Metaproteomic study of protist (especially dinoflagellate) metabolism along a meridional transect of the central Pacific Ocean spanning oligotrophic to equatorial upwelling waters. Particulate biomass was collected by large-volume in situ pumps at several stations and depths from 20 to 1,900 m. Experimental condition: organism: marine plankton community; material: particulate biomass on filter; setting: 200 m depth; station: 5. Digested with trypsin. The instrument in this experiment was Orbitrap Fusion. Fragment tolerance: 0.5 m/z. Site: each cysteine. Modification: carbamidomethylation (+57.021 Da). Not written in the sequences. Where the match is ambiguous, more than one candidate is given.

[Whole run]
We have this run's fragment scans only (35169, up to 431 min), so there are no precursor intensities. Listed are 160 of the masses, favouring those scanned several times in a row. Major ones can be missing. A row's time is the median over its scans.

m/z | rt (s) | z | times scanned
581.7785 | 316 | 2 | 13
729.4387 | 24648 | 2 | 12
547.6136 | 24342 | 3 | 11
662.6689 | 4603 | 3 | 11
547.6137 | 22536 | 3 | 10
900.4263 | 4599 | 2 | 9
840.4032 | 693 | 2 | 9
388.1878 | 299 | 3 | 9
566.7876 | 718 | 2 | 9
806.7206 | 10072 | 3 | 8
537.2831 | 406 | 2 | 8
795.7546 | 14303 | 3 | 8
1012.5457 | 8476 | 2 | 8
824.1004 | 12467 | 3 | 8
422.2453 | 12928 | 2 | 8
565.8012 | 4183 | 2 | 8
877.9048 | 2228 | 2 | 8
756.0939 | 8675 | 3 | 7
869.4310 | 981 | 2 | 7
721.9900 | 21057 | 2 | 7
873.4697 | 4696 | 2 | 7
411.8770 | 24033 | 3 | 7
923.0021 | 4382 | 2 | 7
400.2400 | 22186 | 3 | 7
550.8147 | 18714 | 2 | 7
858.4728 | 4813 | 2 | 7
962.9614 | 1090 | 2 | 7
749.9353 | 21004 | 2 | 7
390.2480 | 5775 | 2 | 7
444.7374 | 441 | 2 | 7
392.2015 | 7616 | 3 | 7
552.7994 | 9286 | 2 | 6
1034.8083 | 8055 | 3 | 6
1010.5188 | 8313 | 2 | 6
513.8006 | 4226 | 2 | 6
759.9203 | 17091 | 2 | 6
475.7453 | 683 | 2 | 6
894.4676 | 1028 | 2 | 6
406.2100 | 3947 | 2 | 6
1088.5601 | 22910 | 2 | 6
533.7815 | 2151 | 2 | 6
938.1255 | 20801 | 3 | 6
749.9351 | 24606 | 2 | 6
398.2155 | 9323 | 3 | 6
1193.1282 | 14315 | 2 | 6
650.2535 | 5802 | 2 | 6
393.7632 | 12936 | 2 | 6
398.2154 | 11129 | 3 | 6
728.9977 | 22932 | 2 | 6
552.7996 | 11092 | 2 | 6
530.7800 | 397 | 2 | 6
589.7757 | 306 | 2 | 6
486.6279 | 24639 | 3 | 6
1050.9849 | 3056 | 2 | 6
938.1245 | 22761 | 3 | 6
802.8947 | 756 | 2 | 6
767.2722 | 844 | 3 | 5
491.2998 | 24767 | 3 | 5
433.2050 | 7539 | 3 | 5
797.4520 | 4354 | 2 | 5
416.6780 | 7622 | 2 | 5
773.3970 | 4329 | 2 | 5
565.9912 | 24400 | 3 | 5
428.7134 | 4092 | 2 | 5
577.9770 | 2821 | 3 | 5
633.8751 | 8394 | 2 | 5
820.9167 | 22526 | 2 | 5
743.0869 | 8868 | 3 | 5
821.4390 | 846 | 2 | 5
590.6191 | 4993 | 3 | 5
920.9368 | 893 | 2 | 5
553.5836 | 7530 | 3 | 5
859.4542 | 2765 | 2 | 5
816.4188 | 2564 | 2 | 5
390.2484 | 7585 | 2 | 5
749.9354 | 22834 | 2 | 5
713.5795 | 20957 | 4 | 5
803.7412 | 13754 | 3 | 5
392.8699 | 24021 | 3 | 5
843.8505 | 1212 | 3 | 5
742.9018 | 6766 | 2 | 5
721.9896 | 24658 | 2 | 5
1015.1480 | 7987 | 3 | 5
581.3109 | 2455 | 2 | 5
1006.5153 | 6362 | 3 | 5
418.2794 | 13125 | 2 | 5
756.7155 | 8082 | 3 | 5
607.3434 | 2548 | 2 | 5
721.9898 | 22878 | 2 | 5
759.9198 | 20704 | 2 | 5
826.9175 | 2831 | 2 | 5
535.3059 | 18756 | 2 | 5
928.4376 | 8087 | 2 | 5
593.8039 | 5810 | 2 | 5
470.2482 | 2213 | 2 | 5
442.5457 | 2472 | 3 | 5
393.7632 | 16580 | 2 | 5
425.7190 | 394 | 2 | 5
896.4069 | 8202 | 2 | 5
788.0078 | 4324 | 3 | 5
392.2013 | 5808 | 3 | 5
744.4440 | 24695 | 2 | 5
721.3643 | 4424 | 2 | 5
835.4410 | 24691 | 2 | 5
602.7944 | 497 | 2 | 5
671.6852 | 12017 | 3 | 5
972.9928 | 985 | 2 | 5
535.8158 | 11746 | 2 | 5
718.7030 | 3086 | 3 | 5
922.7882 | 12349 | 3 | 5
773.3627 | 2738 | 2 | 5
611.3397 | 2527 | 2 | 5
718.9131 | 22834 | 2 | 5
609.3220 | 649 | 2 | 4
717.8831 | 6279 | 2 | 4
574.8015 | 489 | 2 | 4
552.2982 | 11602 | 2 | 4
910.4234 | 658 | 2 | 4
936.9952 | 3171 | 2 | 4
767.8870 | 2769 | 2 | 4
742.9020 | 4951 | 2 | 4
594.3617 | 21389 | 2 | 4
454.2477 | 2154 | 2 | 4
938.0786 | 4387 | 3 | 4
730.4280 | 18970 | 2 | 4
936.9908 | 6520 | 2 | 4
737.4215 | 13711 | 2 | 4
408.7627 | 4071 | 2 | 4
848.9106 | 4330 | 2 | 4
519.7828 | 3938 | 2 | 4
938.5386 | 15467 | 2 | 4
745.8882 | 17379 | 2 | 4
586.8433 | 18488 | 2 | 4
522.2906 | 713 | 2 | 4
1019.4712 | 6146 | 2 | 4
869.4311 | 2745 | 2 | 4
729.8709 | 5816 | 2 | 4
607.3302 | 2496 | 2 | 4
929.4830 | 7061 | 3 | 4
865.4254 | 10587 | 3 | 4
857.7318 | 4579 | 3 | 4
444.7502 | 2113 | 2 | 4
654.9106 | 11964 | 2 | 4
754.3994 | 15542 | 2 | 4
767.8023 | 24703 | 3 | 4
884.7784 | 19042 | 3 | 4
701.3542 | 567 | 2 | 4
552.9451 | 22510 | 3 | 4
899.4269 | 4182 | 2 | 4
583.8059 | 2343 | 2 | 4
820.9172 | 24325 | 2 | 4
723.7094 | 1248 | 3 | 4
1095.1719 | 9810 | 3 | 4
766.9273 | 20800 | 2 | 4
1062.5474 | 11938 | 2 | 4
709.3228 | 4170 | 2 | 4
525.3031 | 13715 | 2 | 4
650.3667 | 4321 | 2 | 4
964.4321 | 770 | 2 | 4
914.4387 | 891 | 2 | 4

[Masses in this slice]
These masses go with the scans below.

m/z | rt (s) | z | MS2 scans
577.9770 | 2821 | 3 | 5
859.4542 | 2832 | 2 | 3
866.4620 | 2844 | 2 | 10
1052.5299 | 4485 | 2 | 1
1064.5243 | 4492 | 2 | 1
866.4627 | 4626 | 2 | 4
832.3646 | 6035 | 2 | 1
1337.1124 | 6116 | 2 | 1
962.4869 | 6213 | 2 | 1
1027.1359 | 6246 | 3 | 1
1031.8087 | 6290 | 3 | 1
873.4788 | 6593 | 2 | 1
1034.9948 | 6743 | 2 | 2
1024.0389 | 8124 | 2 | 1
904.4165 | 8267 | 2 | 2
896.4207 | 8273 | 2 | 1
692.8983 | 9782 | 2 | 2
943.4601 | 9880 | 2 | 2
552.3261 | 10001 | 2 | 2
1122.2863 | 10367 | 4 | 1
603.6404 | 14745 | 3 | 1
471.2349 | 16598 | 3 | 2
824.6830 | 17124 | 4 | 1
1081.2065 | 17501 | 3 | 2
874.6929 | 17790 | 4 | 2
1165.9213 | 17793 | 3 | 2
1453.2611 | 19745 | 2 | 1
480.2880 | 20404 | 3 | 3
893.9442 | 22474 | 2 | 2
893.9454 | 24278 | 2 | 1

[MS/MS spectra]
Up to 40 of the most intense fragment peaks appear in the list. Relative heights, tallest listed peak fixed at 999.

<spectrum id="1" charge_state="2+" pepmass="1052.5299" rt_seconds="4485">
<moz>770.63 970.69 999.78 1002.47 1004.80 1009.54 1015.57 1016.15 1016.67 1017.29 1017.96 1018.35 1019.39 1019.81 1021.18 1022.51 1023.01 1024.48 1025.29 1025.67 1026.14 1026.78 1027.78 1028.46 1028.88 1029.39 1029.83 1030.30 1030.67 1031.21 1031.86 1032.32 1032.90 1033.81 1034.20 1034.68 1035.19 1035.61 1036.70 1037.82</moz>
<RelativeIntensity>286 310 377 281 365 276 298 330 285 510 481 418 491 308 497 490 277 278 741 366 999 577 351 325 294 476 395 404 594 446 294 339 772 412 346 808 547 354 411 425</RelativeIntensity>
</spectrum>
Likeliest peptide: TNDEAGDGTTTATVLAQAIVR
Probability: 30%
Competing matches: anything else [70%]
Marked peaks:
770.63 → y7
970.69 → y9

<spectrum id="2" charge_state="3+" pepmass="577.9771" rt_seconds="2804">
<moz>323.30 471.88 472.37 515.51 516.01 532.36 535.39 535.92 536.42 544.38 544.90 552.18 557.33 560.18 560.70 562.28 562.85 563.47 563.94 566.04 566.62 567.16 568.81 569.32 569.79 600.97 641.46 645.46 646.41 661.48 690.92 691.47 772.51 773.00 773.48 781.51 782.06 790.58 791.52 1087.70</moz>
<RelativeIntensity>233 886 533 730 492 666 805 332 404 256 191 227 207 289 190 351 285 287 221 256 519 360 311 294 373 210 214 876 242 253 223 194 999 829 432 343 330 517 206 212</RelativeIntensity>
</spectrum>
Likeliest peptide: AVYVDLEPTVID(me)EVR
Probability: 20%
Competing matches: AVYVDLEPTVIDE(me)VR [15%]; anything else [65%]
The site of the modification is ambiguous.
Marked peaks under the best match:
323.30 → y5^2
471.88 → y8^2
532.36 → y4
535.39 → b10-18^2
544.38 → b10^2
600.97 → b11^2
641.46 → y11-18^2
645.46 → y5
646.41 → y5 M+1
661.48 → b6
690.92 → y12-18^2
781.51 → y13^2
790.58 → b7
791.52 → b7 M+1
1087.70 → b10

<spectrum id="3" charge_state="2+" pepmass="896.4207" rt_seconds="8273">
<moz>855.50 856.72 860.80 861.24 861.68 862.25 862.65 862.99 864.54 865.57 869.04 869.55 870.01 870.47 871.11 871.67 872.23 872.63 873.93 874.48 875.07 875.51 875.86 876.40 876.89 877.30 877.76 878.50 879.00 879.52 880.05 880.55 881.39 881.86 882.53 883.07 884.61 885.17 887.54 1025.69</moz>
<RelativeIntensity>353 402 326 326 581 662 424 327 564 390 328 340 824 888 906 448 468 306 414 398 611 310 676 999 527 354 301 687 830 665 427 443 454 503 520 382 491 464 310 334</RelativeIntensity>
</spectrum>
Likeliest peptide: SMSIM(ox)NSFINDIFEK
Probability: 40%
Competing matches: SM(ox)SIMNSFINDIFEK [15%]; anything else [45%]
The site of the modification is ambiguous.
Marked peaks under the best match:
878.50 → y7
887.54 → p-18^2
1025.69 → y8

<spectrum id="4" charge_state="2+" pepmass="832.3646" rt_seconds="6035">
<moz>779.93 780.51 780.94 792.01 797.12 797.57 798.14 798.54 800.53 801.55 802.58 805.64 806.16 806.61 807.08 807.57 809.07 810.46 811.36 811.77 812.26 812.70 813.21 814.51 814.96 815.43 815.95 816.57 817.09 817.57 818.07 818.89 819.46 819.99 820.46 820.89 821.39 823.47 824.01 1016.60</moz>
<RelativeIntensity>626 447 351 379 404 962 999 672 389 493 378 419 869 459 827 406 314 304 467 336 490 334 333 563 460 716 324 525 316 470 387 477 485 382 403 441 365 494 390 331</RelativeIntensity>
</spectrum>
Likeliest peptide: no peptide assigned

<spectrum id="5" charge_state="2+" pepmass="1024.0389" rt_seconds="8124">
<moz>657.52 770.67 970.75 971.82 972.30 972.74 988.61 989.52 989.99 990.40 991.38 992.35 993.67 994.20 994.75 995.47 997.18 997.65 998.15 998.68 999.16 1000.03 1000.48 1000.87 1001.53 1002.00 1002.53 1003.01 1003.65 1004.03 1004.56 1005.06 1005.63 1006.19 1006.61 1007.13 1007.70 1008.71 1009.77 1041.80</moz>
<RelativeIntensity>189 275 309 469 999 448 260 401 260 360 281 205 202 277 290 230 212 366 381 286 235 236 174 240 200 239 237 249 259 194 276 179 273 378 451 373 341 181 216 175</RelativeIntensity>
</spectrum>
Likeliest peptide: TSDVAGDGTTTATVLAQAIVR
Probability: 60%
Competing matches: anything else [40%]
Marked peaks:
657.52 → y6
770.67 → y7
970.75 → y9
988.61 → b11-18
1006.61 → b11
1041.80 → y10

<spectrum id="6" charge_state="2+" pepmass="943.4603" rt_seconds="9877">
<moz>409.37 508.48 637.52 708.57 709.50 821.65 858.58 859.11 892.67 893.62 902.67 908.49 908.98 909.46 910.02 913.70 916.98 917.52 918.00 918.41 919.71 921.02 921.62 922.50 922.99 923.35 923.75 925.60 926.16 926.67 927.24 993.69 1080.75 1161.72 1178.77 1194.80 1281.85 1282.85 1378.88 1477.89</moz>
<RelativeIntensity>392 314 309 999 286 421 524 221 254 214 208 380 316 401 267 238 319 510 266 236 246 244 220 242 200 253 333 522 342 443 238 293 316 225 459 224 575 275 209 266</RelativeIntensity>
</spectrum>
Likeliest peptide: unidentified

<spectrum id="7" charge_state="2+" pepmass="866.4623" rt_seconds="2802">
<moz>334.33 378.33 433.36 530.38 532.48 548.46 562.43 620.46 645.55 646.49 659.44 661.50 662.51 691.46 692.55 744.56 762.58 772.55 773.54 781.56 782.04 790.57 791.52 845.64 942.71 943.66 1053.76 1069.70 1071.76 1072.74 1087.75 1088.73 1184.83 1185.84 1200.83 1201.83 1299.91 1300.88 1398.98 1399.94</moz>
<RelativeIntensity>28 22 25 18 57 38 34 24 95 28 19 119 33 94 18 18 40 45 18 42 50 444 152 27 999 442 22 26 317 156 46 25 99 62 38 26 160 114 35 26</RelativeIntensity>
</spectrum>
Likeliest peptide: AVYVDLEPTVID(me)EVR
Probability: 50%
Competing matches: AVYVDLEPTVIDE(me)VR [40%]
The site of the modification is ambiguous.
Marked peaks under the best match:
334.33 → b3
433.36 → b4
530.38 → b5-18
532.48 → y4
548.46 → b5
645.55 → y5
646.49 → y5 M+1
661.50 → b6
662.51 → b6 M+1
744.56 → y6
762.58 → a7
772.55 → b7-18
781.56 → y13^2
790.57 → b7
791.52 → b7 M+1
845.64 → y7
942.71 → y8
943.66 → y8 M+1
1053.76 → y9-18
1069.70 → b10-18
1071.76 → y9
1072.74 → y9 M+1
1087.75 → b10
1088.73 → b10 M+1
1184.83 → y10
1185.84 → y10 M+1
1200.83 → b11
1201.83 → b11 M+1
1299.91 → y11
1300.88 → y11 M+1
1398.98 → y12
1399.94 → y12 M+1

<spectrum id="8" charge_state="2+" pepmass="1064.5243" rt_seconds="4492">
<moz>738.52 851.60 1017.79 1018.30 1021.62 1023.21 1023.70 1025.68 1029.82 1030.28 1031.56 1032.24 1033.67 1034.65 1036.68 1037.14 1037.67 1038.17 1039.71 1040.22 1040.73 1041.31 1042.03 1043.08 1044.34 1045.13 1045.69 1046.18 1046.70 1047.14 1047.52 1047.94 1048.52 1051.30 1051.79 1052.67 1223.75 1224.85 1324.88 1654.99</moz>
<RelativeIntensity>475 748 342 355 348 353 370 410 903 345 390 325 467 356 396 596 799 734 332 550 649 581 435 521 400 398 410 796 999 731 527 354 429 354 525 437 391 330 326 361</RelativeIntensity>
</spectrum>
Likeliest peptide: (me2)-TSDAAGDGTTTATVLAESIYR
Probability: 40%
Competing matches: anything else [60%]
Marked peaks:
738.52 → y6
851.60 → y7
1051.79 → y9
1052.67 → y9 M+1
1223.75 → y11
1224.85 → y11 M+1
1324.88 → y12
1654.99 → y16

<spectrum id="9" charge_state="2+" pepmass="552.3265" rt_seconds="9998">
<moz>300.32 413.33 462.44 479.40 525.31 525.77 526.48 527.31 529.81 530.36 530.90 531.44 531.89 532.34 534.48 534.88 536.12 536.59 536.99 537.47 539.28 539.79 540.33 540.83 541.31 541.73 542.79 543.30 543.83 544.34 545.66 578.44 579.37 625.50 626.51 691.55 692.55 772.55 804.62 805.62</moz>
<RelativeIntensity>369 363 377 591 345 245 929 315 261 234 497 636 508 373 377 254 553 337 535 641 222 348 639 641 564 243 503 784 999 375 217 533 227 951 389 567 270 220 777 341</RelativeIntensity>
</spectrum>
Likeliest peptide: EAVLLVFANK
Probability: 55%
Competing matches: DALLLVFANK [5%]; anything else [40%]
The fragments do not clearly separate these candidates.
Marked peaks under the best match:
300.32 → b3
413.33 → b4
479.40 → y4
526.48 → b5
527.31 → b5 M+1
543.30 → p-18^2
578.44 → y5
579.37 → y5 M+1
625.50 → b6
626.51 → b6 M+1
691.55 → y6
692.55 → y6 M+1
772.55 → b7
804.62 → y7
805.62 → y7 M+1

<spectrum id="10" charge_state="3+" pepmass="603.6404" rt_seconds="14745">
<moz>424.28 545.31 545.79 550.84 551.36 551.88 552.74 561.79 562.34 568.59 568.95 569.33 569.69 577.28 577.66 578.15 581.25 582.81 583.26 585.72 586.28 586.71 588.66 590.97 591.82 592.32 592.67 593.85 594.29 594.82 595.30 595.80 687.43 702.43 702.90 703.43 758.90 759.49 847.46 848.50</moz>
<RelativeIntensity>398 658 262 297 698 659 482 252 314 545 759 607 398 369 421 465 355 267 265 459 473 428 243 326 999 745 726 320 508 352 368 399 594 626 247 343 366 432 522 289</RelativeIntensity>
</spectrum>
Likeliest peptide: EIVHIQGGQCGNQIGAK
Probability: 50%
Competing matches: anything else [50%]
Marked peaks:
424.28 → y8^2
545.31 → y11^2
561.79 → b10^2
592.32 → b5
687.43 → y7
847.46 → y8
848.50 → y8 M+1

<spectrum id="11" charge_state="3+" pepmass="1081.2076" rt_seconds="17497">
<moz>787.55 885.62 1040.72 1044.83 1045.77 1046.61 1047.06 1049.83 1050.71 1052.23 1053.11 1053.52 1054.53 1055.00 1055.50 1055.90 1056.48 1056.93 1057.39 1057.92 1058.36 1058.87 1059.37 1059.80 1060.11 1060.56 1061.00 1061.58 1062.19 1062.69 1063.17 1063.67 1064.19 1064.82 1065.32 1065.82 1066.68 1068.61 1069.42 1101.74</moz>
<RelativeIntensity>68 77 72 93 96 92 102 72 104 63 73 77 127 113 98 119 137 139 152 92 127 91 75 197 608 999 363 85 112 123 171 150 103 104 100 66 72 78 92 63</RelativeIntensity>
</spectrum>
Likeliest peptide: not identified

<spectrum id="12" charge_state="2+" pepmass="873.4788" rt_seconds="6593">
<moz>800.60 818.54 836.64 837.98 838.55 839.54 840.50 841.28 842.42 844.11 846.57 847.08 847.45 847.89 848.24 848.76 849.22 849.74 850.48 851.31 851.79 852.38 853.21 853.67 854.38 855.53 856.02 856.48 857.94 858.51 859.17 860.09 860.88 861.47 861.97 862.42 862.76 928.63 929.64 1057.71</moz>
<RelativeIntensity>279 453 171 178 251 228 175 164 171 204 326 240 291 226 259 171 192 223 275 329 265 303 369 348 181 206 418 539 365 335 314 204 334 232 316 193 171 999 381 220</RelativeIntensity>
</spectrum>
Likeliest peptide: no peptide assigned

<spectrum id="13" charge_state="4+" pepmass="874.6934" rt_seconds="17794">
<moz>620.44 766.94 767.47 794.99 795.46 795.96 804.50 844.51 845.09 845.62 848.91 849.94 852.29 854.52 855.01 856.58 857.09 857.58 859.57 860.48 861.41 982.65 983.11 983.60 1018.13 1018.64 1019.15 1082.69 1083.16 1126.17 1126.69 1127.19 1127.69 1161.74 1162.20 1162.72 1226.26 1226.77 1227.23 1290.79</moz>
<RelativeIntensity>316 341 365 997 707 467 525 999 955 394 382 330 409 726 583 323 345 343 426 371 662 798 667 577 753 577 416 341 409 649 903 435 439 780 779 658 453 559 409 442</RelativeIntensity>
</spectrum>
Likeliest peptide: FQSSAVLALQEASEAYLVGLFEDTNLCAIHAK
Probability: 90%
Marked peaks:
620.44 → b6
804.50 → b8
848.91 → b16^2
982.65 → y17^2
1018.13 → y18^2
1082.69 → y19^2
1126.17 → y20^2
1161.74 → y21^2
1226.26 → y22^2

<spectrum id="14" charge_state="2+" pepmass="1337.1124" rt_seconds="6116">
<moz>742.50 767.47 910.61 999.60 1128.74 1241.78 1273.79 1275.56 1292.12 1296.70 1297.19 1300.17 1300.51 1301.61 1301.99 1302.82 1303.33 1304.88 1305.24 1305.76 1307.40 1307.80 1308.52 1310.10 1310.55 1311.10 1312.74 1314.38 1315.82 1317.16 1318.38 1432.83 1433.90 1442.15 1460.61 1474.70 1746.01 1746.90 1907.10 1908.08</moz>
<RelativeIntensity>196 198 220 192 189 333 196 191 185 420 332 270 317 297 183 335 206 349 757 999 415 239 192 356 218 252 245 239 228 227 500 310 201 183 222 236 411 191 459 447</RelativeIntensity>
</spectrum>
Likeliest peptide: AYHEQLSVAEITNSSFEPASM(ox)M(ox)AK
Probability: 90%
Marked peaks:
742.50 → b6
767.47 → y7
910.61 → b8-18
999.60 → b9
1128.74 → b10
1241.78 → b11
1301.99 → y23^2
1432.83 → y13
1433.90 → y13 M+1
1746.01 → y16
1746.90 → y16 M+1
1907.10 → b17
1908.08 → b17 M+1

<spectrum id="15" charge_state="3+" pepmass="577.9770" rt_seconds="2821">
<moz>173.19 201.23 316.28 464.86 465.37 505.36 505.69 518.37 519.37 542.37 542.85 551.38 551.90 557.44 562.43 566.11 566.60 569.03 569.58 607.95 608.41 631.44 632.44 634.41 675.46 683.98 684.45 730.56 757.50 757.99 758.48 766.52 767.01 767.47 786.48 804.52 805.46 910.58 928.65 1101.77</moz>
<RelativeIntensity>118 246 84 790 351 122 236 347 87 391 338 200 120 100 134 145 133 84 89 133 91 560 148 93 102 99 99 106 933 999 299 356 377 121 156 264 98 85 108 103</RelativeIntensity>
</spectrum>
Likeliest peptide: unidentified

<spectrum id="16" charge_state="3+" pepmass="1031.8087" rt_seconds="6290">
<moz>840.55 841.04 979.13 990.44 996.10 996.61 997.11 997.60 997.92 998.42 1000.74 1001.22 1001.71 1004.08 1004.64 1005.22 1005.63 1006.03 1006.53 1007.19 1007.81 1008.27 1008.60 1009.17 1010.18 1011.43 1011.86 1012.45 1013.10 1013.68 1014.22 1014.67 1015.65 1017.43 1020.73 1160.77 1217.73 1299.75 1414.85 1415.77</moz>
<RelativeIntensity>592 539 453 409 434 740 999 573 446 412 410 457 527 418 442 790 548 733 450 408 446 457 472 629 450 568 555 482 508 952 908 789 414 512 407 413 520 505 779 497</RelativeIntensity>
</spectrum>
Likeliest peptide: no confident match

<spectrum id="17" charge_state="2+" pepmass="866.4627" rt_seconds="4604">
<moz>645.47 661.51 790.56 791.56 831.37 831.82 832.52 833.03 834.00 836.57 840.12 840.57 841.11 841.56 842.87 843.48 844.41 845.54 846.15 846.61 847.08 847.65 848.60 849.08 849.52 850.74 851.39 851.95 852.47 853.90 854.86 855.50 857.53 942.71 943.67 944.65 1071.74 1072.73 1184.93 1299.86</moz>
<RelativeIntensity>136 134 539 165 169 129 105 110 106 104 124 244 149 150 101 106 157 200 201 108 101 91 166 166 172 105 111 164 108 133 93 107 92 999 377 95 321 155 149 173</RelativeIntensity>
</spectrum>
Likeliest peptide: AVYVDLEPTVID(me)EVR
Probability: 50%
Competing matches: AVYVDLEPTVIDE(me)VR [35%]; anything else [15%]
The site of the modification is ambiguous.
Marked peaks under the best match:
645.47 → y5
661.51 → b6
790.56 → b7
791.56 → b7 M+1
845.54 → y7
857.53 → p-18^2
942.71 → y8
943.67 → y8 M+1
1071.74 → y9
1072.73 → y9 M+1
1184.93 → y10
1299.86 → y11

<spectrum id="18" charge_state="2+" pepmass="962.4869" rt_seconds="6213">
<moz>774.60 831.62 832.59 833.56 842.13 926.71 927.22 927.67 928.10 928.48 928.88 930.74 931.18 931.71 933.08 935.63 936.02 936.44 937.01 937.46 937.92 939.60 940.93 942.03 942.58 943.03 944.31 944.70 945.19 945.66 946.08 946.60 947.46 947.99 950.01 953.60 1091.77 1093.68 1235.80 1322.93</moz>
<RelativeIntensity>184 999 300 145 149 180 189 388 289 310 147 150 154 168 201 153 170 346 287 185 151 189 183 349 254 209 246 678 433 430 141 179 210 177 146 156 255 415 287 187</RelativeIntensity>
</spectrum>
Likeliest peptide: AAVSADSSGSFIGGGELASLK
Probability: 90%
Marked peaks:
774.60 → y8
831.62 → y9
832.59 → y9 M+1
842.13 → y18^2
926.71 → y10-18
927.22 → y20^2
944.70 → y10
953.60 → p-18^2
1091.77 → y11
1093.68 → b12
1235.80 → y13
1322.93 → y14

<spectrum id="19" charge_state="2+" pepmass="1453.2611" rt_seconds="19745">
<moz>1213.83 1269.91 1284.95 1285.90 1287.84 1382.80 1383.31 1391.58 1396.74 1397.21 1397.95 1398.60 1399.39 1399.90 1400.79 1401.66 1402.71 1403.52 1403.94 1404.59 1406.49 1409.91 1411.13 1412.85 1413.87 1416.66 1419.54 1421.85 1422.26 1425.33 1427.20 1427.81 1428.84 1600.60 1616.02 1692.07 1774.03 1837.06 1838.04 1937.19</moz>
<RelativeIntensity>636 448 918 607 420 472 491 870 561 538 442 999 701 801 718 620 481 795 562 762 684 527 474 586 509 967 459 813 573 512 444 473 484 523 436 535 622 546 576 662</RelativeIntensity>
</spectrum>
Likeliest peptide: IGAGAPVYMAAVLEYLAAEVLELAGN(deam)AAR picked at isotope +1
Probability: 30%
Competing matches: IGAGAPVYMAAVLEYLAAEVLELAGNAAR picked at isotope +2 [10%]; QQVEM(ox)GPIDSITGEARYGLSEVKIIR [5%]; anything else [55%]
Marked peaks under the best match:
1398.60 → y14

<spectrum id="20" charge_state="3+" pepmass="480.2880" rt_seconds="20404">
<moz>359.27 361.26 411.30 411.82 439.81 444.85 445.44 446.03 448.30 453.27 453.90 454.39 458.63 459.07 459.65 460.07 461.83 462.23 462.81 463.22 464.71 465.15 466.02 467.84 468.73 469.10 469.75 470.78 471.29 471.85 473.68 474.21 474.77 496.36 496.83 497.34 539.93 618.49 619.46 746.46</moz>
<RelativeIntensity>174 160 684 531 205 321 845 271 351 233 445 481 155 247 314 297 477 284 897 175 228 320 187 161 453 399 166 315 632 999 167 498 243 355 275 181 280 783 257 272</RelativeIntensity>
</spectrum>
Likeliest peptide: GIR(me)PAVNVGLSVSR
Probability: 35%
Competing matches: anything else [65%]
Marked peaks:
359.27 → y7^2
361.26 → y3
411.30 → b8^2
439.81 → b9^2
448.30 → y4
496.36 → b10^2
539.93 → b11^2
618.49 → y6
619.46 → y6 M+1

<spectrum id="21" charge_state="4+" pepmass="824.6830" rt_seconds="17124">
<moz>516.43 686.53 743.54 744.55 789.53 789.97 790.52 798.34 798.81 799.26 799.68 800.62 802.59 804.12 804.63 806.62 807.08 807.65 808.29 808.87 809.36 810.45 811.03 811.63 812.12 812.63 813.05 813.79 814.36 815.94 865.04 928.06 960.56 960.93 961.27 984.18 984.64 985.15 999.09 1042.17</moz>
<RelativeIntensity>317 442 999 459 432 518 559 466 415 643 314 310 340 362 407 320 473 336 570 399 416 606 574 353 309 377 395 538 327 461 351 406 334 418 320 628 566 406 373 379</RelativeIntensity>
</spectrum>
Likeliest peptide: unidentified

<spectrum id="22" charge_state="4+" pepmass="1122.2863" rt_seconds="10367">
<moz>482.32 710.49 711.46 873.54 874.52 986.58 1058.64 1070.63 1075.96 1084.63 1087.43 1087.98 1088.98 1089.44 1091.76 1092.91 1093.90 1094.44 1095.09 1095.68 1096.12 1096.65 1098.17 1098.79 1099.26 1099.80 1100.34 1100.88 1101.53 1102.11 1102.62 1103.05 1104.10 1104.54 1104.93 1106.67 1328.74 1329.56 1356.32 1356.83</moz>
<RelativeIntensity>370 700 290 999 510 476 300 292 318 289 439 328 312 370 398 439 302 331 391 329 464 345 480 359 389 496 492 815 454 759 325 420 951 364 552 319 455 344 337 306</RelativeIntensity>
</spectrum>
Likeliest peptide: VSDTVVEPYNATLSVHQLVEN(deam)ADEVM(ox)VIDNEALYDICFR picked at isotope +1
Probability: 25%
Competing matches: VSDTVVEPYNATLSVHQLVENADEVM(ox)VIDN(deam)EALYDICFR picked at isotope +1 [25%]; VSDTVVEPYNATLSVHQLVENADEVM(ox)VIDNEALYDICFR picked at isotope +2 [15%]; VSDTVVEPYN(deam)ATLSVHQLVENADEVM(ox)VIDNEALYDICFR picked at isotope +1 [10%]; anything else [25%]
Deamidation and a 13C precursor both add about 1 Da.
Marked peaks under the best match:
482.32 → y3
710.49 → y5
711.46 → y5 M+1
873.54 → y6
874.52 → y6 M+1
986.58 → y7
1070.63 → y27^3
1091.76 → b20^2
1104.54 → b10 or y28^3
1356.32 → b25^2

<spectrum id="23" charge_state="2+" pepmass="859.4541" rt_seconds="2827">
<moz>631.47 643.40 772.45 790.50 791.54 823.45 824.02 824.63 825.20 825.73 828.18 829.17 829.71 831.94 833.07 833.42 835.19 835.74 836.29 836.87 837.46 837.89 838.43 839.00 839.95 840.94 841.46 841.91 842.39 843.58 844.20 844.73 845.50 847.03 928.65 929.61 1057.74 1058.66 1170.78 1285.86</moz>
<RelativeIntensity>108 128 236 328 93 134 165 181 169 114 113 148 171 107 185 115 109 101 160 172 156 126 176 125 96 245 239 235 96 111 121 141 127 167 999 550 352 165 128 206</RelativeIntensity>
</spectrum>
Likeliest peptide: AVYVDLEPTVIDEVR
Probability: 99%
Marked peaks:
631.47 → y5
643.40 → b6-18 or y11^2
772.45 → b7-18
790.50 → b7
791.54 → b7 M+1
824.02 → y14^2
928.65 → y8
929.61 → y8 M+1
1057.74 → y9
1058.66 → y9 M+1
1170.78 → y10
1285.86 → y11

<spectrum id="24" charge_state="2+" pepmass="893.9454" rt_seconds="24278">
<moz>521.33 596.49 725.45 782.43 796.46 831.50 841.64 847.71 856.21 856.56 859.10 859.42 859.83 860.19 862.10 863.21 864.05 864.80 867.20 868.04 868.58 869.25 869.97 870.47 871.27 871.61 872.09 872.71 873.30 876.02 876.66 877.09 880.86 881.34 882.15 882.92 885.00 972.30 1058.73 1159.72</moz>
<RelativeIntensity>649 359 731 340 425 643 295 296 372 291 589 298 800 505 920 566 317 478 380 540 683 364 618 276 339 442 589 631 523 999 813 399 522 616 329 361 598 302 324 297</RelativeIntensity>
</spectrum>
Likeliest peptide: ALSIDAGTYVAGFSNMR(me)
Probability: 35%
Competing matches: anything else [65%]
Marked peaks:
521.33 → y4
725.45 → y6
796.46 → y7
885.00 → p-18^2
1058.73 → y9
1159.72 → y10

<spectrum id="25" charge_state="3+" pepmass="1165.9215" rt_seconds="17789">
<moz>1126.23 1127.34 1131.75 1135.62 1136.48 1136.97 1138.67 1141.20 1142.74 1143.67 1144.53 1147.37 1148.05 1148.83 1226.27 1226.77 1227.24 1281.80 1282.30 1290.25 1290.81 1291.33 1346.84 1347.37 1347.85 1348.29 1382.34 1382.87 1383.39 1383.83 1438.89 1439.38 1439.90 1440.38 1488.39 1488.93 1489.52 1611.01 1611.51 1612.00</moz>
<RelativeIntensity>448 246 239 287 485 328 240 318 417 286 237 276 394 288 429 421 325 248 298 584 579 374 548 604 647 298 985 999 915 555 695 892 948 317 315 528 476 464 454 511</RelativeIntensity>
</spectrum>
Likeliest peptide: FQSSAVLALQEASEAYLVGLFEDTNLCAIHAK
Probability: 90%
Marked peaks:
1126.23 → y20^2
1142.74 → y10
1143.67 → y10 M+1
1226.27 → y22^2
1290.25 → y23^2
1346.84 → y24^2
1382.34 → y25^2
1438.89 → y26^2
1488.39 → y27^2
1611.01 → y30^2

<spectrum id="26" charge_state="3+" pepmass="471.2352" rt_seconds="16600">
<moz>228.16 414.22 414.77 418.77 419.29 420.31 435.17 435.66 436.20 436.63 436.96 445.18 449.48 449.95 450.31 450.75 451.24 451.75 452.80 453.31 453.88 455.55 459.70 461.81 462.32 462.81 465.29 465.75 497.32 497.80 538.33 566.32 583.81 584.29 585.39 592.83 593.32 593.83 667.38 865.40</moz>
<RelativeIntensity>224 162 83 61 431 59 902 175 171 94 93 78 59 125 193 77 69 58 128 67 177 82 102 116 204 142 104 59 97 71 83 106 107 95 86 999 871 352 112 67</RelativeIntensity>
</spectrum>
Likeliest peptide: VKPFICTM(ox)PM(ox)R
Probability: 50%
Competing matches: VKPFICTM(ox)P(ox)MR [20%]; VKPFICTMP(ox)M(ox)R [5%]; anything else [25%]
The site of the modification is ambiguous.
Marked peaks under the best match:
228.16 → b2
414.22 → y6^2
419.29 → y3
420.31 → y3 M+1
461.81 → y7-18^2
465.29 → p-18^3
497.32 → b8^2
566.32 → y4
592.83 → y9^2
667.38 → y5

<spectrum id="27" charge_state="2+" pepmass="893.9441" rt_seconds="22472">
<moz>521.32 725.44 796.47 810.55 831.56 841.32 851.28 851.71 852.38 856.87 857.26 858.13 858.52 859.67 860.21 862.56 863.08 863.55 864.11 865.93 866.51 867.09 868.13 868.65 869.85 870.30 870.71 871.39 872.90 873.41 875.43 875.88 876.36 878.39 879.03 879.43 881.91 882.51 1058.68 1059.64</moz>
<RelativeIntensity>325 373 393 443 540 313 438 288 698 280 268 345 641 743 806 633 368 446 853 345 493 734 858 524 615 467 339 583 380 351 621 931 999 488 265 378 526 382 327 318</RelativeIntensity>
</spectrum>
Likeliest peptide: ALSIDAGTYVAGFSNMR(me)
Probability: 35%
Competing matches: anything else [65%]
Marked peaks:
521.32 → y4
725.44 → y6
796.47 → y7
858.52 → y16^2
1058.68 → y9

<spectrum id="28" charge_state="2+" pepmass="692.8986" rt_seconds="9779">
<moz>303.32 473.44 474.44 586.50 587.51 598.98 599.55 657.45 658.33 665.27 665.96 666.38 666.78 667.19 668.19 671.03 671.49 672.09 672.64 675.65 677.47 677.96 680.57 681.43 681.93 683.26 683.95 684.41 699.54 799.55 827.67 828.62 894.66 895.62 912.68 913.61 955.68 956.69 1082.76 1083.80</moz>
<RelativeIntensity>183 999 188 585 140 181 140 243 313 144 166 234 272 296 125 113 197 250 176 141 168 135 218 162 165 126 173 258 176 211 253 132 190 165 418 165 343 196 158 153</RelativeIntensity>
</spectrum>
Likeliest peptide: TSLQQQLLGLQR
Probability: 98%
Marked peaks:
303.32 → y2
473.44 → y4
474.44 → y4 M+1
586.50 → y5
587.51 → y5 M+1
598.98 → y10^2
683.95 → p-18^2
699.54 → y6
799.55 → b7
827.67 → y7
828.62 → y7 M+1
894.66 → b8-18
912.68 → b8
913.61 → b8 M+1
955.68 → y8
956.69 → y8 M+1
1082.76 → b10

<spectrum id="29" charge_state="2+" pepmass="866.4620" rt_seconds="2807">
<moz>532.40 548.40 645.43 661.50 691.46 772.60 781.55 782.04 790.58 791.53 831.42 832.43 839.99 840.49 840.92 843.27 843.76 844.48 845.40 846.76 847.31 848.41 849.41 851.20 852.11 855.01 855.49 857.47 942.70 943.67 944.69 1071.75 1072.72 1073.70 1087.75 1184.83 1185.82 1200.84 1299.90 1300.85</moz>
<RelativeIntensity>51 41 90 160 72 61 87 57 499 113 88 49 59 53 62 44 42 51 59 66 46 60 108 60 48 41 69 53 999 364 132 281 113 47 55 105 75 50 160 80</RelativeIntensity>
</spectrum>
Against scan 23, this peptide measures about 14.02 Da heavier. The peaks in common include scan 23's b7. Moved by the same mass: that scan's y5 to 645.43, y8 to 942.70, y9 to 1071.75, y10 to 1184.83, y11 to 1299.90.
Likeliest peptide: AVYVDLEPTVID(me)EVR
Probability: 50%
Competing matches: AVYVDLEPTVIDE(me)VR [35%]
The site of the modification is ambiguous.
Marked peaks under the best match:
532.40 → y4
548.40 → b5
645.43 → y5
661.50 → b6
781.55 → y13^2
790.58 → b7
791.53 → b7 M+1
831.42 → y14^2
942.70 → y8
943.67 → y8 M+1
1071.75 → y9
1072.72 → y9 M+1
1087.75 → b10
1184.83 → y10
1185.82 → y10 M+1
1200.84 → b11
1299.90 → y11
1300.85 → y11 M+1

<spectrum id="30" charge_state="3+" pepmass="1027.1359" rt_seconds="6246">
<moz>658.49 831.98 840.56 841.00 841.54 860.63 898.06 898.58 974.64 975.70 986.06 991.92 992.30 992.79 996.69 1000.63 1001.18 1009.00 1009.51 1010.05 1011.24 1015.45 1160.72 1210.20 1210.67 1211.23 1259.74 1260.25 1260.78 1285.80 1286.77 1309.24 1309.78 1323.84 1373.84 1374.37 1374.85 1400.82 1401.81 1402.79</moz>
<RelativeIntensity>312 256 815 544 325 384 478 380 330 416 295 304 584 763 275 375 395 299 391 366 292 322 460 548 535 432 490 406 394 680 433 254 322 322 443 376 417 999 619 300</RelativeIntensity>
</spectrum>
Likeliest peptide: FWEVIADEHGVDPTGTYQGDSDLQLER picked at isotope +2
Probability: 55%
Competing matches: FWEVIADEHGVDPTGTYQ(deam)GDSDLQLER picked at isotope +1 [15%]; anything else [30%]
Deamidation and a 13C precursor both add about 1 Da.
Marked peaks under the best match:
658.49 → y5
840.56 → y15^2
860.63 → y7
898.06 → y16^2
975.70 → y8
1160.72 → y10
1210.67 → b22^2
1323.84 → y11

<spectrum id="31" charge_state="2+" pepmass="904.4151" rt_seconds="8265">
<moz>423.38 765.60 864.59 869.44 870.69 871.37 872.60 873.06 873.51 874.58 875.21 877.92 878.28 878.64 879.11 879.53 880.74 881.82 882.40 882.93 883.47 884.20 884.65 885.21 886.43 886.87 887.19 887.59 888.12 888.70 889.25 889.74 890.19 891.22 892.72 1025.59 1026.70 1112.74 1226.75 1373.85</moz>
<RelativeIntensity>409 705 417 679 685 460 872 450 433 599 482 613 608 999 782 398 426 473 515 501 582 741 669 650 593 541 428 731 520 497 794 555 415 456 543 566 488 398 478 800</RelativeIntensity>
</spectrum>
Likeliest peptide: SM(ox)SIM(ox)NSFINDIFEK
Probability: 99%
Marked peaks:
423.38 → y3
765.60 → y6
878.64 → y7
1025.59 → y8
1112.74 → y9
1226.75 → y10
1373.85 → y11

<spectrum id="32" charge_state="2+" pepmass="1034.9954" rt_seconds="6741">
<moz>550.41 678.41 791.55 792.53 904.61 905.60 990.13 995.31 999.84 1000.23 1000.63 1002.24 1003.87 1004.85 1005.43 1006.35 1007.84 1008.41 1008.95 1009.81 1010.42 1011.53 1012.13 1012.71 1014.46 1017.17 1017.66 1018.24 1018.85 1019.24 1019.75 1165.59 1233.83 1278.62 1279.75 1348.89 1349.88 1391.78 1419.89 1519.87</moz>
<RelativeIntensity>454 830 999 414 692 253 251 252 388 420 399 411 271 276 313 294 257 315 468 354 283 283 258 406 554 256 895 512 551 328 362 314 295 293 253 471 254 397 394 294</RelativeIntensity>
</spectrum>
Likeliest peptide: NDASDFADSELLLQDFIR
Probability: 90%
Marked peaks:
550.41 → y4
678.41 → y5
791.55 → y6
792.53 → y6 M+1
904.61 → y7
905.60 → y7 M+1
1017.66 → y8
1165.59 → b11
1233.83 → y10
1278.62 → b12
1279.75 → b12 M+1
1348.89 → y11
1349.88 → y11 M+1
1391.78 → b13
1419.89 → y12
1519.87 → b14

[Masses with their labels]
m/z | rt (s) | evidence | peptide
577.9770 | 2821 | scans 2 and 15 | AVYVDLEPTVID(me)EVR (only a guess)
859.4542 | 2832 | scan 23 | AVYVDLEPTVIDEVR
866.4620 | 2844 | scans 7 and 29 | AVYVDLEPTVID(me)EVR (site uncertain)
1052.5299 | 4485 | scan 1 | TNDEAGDGTTTATVLAQAIVR (only a guess)
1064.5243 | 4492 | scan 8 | (me2)-TSDAAGDGTTTATVLAESIYR (only a guess)
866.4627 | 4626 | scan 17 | AVYVDLEPTVID(me)EVR (site uncertain)
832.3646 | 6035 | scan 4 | unassigned
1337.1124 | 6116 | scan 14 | AYHEQLSVAEITNSSFEPASM(ox)M(ox)AK
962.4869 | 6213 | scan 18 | AAVSADSSGSFIGGGELASLK
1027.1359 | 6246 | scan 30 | FWEVIADEHGVDPTGTYQGDSDLQLER picked at isotope +2 (uncertain)
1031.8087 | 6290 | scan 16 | unassigned
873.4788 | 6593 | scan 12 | unassigned
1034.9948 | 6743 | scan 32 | NDASDFADSELLLQDFIR
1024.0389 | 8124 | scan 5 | TSDVAGDGTTTATVLAQAIVR (uncertain)
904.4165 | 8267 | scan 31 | SM(ox)SIM(ox)NSFINDIFEK
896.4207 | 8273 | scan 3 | SMSIM(ox)NSFINDIFEK (only a guess)
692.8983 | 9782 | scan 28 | TSLQQQLLGLQR
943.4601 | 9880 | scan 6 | unassigned
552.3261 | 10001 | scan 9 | EAVLLVFANK (uncertain)
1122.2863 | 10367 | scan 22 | VSDTVVEPYNATLSVHQLVEN(deam)ADEVM(ox)VIDNEALYDICFR picked at isotope +1 (only a guess)
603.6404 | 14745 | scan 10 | EIVHIQGGQCGNQIGAK (only a guess)
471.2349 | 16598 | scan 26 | VKPFICTM(ox)PM(ox)R (only a guess)
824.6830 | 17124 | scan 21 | unassigned
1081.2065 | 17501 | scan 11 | unassigned
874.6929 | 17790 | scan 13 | FQSSAVLALQEASEAYLVGLFEDTNLCAIHAK
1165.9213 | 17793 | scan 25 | FQSSAVLALQEASEAYLVGLFEDTNLCAIHAK
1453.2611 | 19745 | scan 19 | IGAGAPVYMAAVLEYLAAEVLELAGN(deam)AAR picked at isotope +1 (only a guess)
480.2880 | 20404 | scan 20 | GIR(me)PAVNVGLSVSR (only a guess)
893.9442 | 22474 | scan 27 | ALSIDAGTYVAGFSNMR(me) (only a guess)
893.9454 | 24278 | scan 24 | ALSIDAGTYVAGFSNMR(me) (only a guess)